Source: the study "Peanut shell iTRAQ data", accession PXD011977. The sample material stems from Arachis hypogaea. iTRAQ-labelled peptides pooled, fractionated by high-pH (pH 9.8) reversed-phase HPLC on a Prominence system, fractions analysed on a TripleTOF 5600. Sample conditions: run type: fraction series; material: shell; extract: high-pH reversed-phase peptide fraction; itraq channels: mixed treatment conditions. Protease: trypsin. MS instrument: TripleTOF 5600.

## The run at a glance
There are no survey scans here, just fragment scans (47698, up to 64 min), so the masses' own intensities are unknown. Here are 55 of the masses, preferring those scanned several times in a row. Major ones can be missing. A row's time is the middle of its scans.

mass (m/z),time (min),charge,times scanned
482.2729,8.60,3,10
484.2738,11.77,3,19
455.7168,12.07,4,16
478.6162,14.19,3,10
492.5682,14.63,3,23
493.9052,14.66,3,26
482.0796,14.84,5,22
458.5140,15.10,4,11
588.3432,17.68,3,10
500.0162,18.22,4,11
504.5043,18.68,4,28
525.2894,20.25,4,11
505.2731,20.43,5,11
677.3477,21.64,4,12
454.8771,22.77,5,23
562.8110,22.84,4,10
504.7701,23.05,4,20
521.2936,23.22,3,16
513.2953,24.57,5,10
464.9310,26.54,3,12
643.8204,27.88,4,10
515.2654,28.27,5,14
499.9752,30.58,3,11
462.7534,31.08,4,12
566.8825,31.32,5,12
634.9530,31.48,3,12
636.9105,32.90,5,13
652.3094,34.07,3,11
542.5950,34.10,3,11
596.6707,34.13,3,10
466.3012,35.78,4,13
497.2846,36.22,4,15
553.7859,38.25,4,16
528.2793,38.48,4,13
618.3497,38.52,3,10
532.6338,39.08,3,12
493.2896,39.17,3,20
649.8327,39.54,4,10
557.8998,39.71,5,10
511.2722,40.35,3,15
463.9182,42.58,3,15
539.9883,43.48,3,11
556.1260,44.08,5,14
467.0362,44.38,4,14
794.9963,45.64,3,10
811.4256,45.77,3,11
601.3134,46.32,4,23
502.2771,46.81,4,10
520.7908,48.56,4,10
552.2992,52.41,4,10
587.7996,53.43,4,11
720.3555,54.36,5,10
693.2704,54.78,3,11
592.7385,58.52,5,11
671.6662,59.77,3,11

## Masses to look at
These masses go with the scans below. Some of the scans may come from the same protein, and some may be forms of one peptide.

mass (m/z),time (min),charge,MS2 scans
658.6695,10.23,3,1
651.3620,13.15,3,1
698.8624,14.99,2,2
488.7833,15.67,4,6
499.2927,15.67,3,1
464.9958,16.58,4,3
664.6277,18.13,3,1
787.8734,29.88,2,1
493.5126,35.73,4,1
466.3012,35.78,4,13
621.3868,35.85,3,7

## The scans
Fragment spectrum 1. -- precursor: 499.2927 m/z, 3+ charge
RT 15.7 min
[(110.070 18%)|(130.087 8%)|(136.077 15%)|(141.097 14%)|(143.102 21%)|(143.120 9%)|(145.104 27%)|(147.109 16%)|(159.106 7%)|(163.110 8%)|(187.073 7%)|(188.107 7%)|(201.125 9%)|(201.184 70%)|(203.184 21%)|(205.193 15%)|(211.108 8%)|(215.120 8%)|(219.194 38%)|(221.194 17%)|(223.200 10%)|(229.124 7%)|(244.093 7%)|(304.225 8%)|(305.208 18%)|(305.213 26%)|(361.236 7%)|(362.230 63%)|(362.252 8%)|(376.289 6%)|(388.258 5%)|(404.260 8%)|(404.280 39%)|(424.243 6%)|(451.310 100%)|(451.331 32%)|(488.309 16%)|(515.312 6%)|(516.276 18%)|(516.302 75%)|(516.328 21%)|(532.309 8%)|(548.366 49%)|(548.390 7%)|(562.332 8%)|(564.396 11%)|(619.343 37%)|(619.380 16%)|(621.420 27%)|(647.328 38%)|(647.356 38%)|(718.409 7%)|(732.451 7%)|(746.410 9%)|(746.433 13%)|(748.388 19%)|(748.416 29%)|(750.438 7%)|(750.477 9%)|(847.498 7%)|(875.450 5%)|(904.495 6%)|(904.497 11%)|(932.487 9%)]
Fragment ions: {"451.310": "y1", "564.396": "y2", "621.420": "y3", "362.230": "b1", "516.302": "b3", "746.410": "b5", "875.450": "b6", "932.487": "b7", "732.451": "y4-H2O", "488.309": "a3", "718.409": "a5", "305.208": "tag ion"}
Peptide: [+304.2054]-GPGMVEGLK[+304.2054]
Estimated confidence: 99%
Protein: 3-deoxy-8-phosphooctulonate synthase (Ahy_A04g017877, A0A445DCB5)

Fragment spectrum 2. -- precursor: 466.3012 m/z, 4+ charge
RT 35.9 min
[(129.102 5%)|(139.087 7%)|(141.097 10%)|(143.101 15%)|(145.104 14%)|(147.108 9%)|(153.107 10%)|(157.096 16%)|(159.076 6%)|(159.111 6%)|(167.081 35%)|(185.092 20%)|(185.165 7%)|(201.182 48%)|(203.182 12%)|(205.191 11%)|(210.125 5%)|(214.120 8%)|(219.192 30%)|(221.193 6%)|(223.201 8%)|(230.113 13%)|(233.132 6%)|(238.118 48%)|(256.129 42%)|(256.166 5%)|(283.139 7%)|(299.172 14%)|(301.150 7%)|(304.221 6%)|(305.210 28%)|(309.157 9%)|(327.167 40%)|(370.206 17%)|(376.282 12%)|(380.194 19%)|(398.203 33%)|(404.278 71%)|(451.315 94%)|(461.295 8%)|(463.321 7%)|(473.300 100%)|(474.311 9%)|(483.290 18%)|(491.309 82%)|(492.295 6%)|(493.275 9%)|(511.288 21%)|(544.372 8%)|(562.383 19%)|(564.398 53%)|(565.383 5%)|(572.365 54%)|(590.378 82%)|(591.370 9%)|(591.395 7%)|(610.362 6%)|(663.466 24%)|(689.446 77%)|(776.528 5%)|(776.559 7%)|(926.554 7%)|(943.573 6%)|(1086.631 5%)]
Fragment ions: {"451.315": "y1", "564.398": "y2", "663.466": "y3", "404.278": "b1", "491.309": "b2", "590.378": "b3", "689.446": "b4", "1086.631": "b9", "473.300": "b2-H2O", "572.365": "b3-H2O", "926.554": "b7-H2O", "376.282": "a1", "562.383": "a3", "157.096": "int. PS-CO", "159.076": "int. SA", "167.081": "int. PS-H2O", "185.092": "int. PS", "214.120": "int. AAA", "230.113": "int. SAA", "238.118": "int. PSA-H2O", "256.129": "int. PSA", "256.166": "int. AAL", "301.150": "int. SAAA", "327.167": "int. PSAA", "398.203": "int. PSAAA", "511.288": "int. PSAAAL", "305.210": "tag ion", "474.311": "b2-H2O M+1"}
Peptide: [+304.2054]-VSVVPSAAALVIK[+304.2054]
Estimated confidence: 99%
Protein: 60S ribosomal protein L12 (Ahy_A08g039308, A0A445BVX4)

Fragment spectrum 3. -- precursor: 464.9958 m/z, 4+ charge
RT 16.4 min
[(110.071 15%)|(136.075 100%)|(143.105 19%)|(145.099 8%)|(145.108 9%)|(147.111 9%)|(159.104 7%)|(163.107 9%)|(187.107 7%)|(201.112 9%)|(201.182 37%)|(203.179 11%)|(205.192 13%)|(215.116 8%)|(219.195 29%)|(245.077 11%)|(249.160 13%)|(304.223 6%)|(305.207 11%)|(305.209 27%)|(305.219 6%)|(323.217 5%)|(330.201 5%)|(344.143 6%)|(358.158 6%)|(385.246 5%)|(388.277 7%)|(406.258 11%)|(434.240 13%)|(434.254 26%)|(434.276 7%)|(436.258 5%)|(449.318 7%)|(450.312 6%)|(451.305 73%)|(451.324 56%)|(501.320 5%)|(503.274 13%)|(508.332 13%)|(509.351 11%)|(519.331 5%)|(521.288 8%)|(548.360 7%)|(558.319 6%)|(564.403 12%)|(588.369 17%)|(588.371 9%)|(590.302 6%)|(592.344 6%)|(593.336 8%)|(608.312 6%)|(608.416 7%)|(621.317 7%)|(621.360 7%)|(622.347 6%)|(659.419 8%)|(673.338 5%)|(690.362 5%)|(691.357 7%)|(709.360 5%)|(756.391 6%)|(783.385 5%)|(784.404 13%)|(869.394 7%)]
Fragment ions: {"451.324": "y1", "564.403": "y2", "434.254": "b1", "521.288": "b2", "608.312": "b3", "709.360": "b4", "869.394": "b5", "503.274": "b2-H2O", "590.302": "b3-H2O", "691.357": "b4-H2O", "406.258": "a1", "136.075": "imm. Y", "305.209": "tag ion"}
Peptide: [+304.2054]-ESSTC[+57.0215]FNYIK[+304.2054]
Estimated confidence: 99%
Protein: Lysosomal Pro-X carboxypeptidase (Ahy_A01g003312, A0A445ESM2)

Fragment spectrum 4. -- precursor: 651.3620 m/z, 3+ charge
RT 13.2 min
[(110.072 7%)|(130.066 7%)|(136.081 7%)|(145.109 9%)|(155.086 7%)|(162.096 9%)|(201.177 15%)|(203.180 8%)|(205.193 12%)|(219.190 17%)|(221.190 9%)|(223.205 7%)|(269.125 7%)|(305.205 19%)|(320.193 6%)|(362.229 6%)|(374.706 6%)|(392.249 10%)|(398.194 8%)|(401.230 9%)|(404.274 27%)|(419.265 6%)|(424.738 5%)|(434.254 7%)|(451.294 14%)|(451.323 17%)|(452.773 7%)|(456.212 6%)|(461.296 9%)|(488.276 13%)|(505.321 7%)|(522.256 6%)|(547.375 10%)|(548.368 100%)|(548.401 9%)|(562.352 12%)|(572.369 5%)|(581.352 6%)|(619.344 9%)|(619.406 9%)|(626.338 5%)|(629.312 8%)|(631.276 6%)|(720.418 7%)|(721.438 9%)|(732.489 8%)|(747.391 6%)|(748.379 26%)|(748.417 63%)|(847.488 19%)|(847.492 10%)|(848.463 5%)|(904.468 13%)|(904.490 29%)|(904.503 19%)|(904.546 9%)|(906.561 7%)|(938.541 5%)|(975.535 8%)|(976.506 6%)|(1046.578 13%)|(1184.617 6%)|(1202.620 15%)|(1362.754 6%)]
Fragment ions: {"451.323": "y1", "548.368": "y2", "619.406": "y3", "732.489": "y4", "906.561": "y6", "404.274": "b1", "505.321": "b2", "562.352": "b3", "748.417": "b5", "847.488": "b6", "904.503": "b7", "975.535": "b8", "1046.578": "b9", "1202.620": "b11-H2O", "720.418": "a5"}
Peptide: [+304.2054]-VTGGEVGAASSLAPK[+304.2054]
Estimated confidence: 99%
Protein: 60S ribosomal protein L12 (Ahy_A08g039308, A0A445BVX4)

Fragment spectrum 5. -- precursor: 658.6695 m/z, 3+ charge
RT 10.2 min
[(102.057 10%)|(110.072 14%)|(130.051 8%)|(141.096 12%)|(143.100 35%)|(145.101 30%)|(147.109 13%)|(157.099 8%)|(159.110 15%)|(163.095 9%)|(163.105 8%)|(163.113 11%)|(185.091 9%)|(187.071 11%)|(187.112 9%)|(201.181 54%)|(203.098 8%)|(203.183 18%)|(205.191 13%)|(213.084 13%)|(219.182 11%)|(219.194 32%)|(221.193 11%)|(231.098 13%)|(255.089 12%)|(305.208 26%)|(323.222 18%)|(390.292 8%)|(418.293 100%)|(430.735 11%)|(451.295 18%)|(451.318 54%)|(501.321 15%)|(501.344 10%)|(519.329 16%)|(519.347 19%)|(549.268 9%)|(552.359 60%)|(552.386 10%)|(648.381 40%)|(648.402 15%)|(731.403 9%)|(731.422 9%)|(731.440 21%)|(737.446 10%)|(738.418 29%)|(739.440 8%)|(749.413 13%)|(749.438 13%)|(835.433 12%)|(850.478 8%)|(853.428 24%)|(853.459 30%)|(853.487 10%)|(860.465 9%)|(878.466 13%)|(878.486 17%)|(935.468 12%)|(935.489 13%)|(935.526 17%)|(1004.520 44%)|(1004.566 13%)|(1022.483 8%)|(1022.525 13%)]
Fragment ions: {"451.318": "y1", "552.359": "y2", "738.418": "y4", "853.459": "y5", "418.293": "b1", "519.347": "b2", "648.381": "b3", "749.438": "b4", "878.486": "b5", "935.489": "b6", "1022.525": "b7", "835.433": "y5-H2O", "501.344": "b2-H2O", "731.422": "b4-H2O", "860.465": "b5-H2O", "1004.520": "b7-H2O", "390.292": "a1", "850.478": "a5", "187.071": "int. EG", "203.098": "int. TE-CO", "213.084": "int. TE-H2O", "231.098": "int. TE", "102.057": "imm. E", "305.208": "tag ion"}
Peptide: [+304.2054]-ITETEGSVDGETK[+304.2054]
Estimated confidence: 99%
Protein: Pentatricopeptide repeat-containing protein (Ahy_A08g038007, A0A445BSL7)

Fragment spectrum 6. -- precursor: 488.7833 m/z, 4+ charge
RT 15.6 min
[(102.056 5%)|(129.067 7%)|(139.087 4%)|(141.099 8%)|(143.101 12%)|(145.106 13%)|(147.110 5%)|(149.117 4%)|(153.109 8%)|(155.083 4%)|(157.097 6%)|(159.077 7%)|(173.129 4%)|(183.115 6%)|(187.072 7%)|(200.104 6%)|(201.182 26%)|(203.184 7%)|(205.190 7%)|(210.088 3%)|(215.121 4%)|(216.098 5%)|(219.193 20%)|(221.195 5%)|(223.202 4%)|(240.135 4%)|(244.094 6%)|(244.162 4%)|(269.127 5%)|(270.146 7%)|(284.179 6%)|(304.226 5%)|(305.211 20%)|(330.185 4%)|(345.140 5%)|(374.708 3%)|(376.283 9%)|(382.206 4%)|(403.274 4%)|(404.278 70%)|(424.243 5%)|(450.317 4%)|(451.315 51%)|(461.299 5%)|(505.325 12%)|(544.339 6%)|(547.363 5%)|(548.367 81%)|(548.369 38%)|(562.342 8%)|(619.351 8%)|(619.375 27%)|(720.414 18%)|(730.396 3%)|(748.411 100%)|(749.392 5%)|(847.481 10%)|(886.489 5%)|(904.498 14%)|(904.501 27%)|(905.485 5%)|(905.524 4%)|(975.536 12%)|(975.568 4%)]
Same neutral mass as scan 4, in a different charge state, but 2 min later. Recurring here: that scan's b2, b3, b5, b6, b7, b8, y1 and y2.
Fragment ions: {"451.315": "y1", "548.369": "y2", "404.278": "b1", "505.325": "b2", "562.342": "b3", "619.375": "b4", "748.411": "b5", "847.481": "b6", "904.501": "b7", "975.536": "b8", "544.339": "b3-H2O", "730.396": "b5-H2O", "886.489": "b7-H2O", "376.283": "a1", "720.414": "a5", "129.067": "int. GA", "157.097": "int. VG", "159.077": "int. TG", "187.072": "int. GE", "200.104": "int. GAA", "216.098": "int. TGG", "244.094": "int. GGE", "345.140": "int. TGGE", "102.056": "imm. E", "305.211": "tag ion"}
Peptide: [+304.2054]-VTGGEVGAASSLAPK[+304.2054]
Estimated confidence: 99%
Protein: 60S ribosomal protein L12 (Ahy_A08g039308, A0A445BVX4)

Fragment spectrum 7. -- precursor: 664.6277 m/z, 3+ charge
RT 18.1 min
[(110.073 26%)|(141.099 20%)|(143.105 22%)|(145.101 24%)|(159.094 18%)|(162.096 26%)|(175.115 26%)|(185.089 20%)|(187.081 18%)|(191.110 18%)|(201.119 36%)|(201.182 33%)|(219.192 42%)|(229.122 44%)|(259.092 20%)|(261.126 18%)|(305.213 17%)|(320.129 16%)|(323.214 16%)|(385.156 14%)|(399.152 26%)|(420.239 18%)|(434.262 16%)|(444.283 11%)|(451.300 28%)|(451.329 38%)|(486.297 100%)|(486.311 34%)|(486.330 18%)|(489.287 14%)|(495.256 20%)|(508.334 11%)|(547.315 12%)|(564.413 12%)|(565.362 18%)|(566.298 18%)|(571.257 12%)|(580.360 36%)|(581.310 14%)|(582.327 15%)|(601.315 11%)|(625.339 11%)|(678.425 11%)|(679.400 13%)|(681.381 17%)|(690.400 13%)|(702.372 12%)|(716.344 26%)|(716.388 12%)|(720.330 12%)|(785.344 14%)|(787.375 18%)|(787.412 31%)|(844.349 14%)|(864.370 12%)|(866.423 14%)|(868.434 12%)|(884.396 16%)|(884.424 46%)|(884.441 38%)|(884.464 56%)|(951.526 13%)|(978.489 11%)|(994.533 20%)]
Fragment ions: {"175.115": "y1", "486.297": "y4", "601.315": "y5", "716.344": "y6", "787.412": "y7", "884.441": "y8", "229.122": "b2", "720.330": "b7", "866.423": "y8-H2O", "201.119": "a2", "399.152": "int. DPAD"}
Peptide: VEFGDATTTADPADDPTIR
Estimated confidence: 90%
Protein: Pyrophosphate--fructose 6-phosphate 1-phosphotransferase subunit alpha (PFP-ALPHA, A0A445B0R4)

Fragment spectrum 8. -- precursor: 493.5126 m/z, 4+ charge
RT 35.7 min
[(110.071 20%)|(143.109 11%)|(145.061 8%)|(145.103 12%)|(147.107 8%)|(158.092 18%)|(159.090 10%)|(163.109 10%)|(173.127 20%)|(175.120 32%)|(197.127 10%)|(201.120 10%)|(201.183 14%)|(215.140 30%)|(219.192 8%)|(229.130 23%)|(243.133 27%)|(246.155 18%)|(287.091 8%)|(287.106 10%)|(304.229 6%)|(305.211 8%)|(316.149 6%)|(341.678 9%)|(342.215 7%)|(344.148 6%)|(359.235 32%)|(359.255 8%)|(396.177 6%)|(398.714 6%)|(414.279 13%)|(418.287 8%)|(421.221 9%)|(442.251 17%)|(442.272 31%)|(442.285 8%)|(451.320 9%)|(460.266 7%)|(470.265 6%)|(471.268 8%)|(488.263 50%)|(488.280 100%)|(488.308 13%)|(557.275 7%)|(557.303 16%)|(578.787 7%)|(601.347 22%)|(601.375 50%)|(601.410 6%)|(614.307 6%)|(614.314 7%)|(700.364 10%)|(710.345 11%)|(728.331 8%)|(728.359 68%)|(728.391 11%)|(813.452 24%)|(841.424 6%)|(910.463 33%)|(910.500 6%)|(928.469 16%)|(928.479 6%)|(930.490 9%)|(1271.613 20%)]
Fragment ions: {"175.120": "y1", "246.155": "y2", "359.235": "y3", "488.280": "y4", "601.375": "y5", "930.490": "y8", "442.272": "b1", "557.303": "b2", "614.314": "b3", "728.359": "b4", "841.424": "b5", "421.221": "b5(2+)", "928.479": "b6", "578.787": "b8(2+)", "1271.613": "b9", "158.092": "y1-NH3", "229.130": "y2-NH3", "342.215": "y3-NH3", "470.265": "y4-H2O", "471.268": "y4-NH3", "710.345": "b4-H2O", "910.463": "b6-H2O", "414.279": "a1", "700.364": "a4", "813.452": "a5", "173.127": "int. IS-CO", "201.120": "int. IS", "215.140": "int. IE-CO", "243.133": "int. IE", "316.149": "int. SLD", "344.148": "int. LDD", "110.071": "imm. H", "305.211": "tag ion"}
Peptide: [+304.2054]-HN[+0.9840]GNISLDDVIEIAR
Estimated confidence: 95%
Protein: 60S ribosomal protein L12 (Ahy_A08g039308, A0A445BVX4)

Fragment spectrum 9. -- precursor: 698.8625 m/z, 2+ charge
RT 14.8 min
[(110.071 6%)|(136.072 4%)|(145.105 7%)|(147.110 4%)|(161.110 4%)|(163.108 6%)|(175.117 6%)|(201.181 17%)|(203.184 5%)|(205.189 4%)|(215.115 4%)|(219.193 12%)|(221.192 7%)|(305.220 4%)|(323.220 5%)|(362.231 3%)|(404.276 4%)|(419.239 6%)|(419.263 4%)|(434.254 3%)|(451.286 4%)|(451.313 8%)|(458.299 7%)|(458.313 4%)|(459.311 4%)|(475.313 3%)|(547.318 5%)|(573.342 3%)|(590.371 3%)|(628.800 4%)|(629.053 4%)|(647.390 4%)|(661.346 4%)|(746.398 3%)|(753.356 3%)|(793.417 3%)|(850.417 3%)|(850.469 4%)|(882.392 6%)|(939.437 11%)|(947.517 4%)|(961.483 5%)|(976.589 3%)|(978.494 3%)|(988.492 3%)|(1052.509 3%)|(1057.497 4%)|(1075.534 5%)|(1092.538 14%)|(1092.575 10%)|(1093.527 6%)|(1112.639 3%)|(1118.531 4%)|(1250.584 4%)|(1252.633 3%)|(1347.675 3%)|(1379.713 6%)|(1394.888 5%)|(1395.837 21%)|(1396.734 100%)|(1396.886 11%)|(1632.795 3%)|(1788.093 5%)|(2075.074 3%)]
Fragment ions: {"175.117": "y1", "458.313": "y4", "573.342": "y5", "793.417": "y7", "850.417": "y8", "978.494": "y9", "419.263": "b1", "547.318": "b2", "661.346": "b4", "939.437": "b6", "1052.509": "b7", "215.115": "y2-NH3", "961.483": "y9-NH3", "1396.734": "parent"}
Peptide: [+304.2054]-NQGGYDLLGR
Estimated confidence: 90%
Protein: Pyrophosphate--fructose 6-phosphate 1-phosphotransferase subunit alpha (PFP-ALPHA, A0A445B0R4)

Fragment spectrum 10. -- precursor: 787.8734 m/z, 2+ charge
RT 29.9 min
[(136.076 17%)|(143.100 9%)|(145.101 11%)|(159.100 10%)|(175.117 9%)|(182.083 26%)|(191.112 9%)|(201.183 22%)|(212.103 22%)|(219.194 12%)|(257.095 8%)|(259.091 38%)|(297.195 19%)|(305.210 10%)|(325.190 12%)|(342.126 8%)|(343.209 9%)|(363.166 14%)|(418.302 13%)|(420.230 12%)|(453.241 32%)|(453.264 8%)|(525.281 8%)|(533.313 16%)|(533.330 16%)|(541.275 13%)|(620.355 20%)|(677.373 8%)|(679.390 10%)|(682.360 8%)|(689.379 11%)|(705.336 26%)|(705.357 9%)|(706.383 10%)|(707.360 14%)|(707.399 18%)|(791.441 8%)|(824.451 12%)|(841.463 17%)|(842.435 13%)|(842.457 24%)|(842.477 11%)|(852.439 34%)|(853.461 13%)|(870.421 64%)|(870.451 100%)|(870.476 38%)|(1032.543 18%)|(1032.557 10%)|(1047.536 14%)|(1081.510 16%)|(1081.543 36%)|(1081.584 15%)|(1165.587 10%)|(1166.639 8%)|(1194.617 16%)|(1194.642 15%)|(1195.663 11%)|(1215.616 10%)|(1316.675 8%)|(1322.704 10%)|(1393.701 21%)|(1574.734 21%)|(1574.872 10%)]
Fragment ions: no assignments
Peptide: no peptide assigned

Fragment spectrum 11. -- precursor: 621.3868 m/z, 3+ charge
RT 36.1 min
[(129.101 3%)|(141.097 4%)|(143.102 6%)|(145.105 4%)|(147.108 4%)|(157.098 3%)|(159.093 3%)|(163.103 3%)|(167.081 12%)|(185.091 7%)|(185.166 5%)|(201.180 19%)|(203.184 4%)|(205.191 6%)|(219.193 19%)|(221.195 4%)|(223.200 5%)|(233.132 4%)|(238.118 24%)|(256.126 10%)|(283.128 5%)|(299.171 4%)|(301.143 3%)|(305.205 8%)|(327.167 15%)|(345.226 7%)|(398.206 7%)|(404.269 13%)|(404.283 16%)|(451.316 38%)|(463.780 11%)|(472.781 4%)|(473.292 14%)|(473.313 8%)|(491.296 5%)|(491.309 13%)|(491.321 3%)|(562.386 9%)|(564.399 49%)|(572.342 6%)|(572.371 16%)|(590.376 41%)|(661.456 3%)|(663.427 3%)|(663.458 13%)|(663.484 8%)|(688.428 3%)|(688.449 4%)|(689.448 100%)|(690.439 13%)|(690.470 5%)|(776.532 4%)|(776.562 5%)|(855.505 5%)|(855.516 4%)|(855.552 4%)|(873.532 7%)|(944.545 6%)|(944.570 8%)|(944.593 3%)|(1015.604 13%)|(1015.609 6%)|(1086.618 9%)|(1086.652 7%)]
Same neutral mass as scan 2, at another charge and at about the same time. Recurring here: that scan's b1, b2, b3, b4, b9, y1, y2 and y3.
Fragment ions: {"451.316": "y1", "564.399": "y2", "663.458": "y3", "776.562": "y4", "404.283": "b1", "491.309": "b2", "590.376": "b3", "689.448": "b4", "873.532": "b6", "944.570": "b7", "1015.609": "b8", "1086.652": "b9", "473.313": "b2-H2O", "572.371": "b3-H2O", "855.516": "b6-H2O", "562.386": "a3", "661.456": "a4", "157.098": "int. PS-CO", "167.081": "int. PS-H2O", "185.091": "int. PS", "238.118": "int. PSA-H2O", "256.126": "int. PSA", "327.167": "int. PSAA", "398.206": "int. PSAAA"}
Peptide: [+304.2054]-VSVVPSAAALVIK[+304.2054]
Estimated confidence: 99%
Protein: 60S ribosomal protein L12 (Ahy_A08g039308, A0A445BVX4)

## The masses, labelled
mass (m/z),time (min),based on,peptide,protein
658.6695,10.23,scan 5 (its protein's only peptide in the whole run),[+304.2054]-ITETEGSVDGETK[+304.2054],Pentatricopeptide repeat-containing protein (A0A445BSL7) (rests on one peptide)
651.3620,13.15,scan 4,[+304.2054]-VTGGEVGAASSLAPK[+304.2054],60S ribosomal protein L12 (A0A445BVX4)
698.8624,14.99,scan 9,[+304.2054]-NQGGYDLLGR,PFP-ALPHA
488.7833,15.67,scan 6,[+304.2054]-VTGGEVGAASSLAPK[+304.2054],60S ribosomal protein L12 (A0A445BVX4)
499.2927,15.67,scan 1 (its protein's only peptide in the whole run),[+304.2054]-GPGMVEGLK[+304.2054],3-deoxy-8-phosphooctulonate synthase (A0A445DCB5) (rests on one peptide)
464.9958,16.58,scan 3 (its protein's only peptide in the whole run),[+304.2054]-ESSTC[+57.0215]FNYIK[+304.2054],Lysosomal Pro-X carboxypeptidase (A0A445ESM2) (rests on one peptide)
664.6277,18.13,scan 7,VEFGDATTTADPADDPTIR,PFP-ALPHA
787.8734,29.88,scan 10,no label,-
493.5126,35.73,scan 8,[+304.2054]-HN[+0.9840]GNISLDDVIEIAR,60S ribosomal protein L12 (A0A445BVX4)
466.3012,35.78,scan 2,[+304.2054]-VSVVPSAAALVIK[+304.2054],60S ribosomal protein L12 (A0A445BVX4)
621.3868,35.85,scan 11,[+304.2054]-VSVVPSAAALVIK[+304.2054],60S ribosomal protein L12 (A0A445BVX4)

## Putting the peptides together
- Scans 2, 4, 6, 8 and 11: 3 peptides of 60S ribosomal protein L12 (Ahy_A08g039308, A0A445BVX4). These scans cover residues 17-31, 72-84 and 101-115 of its 166 residues.
- Scans 7 and 9: 2 peptides of Pyrophosphate--fructose 6-phosphate 1-phosphotransferase subunit alpha (PFP-ALPHA, A0A445B0R4). These scans cover residues 71-89 and 184-193 of its 680 residues.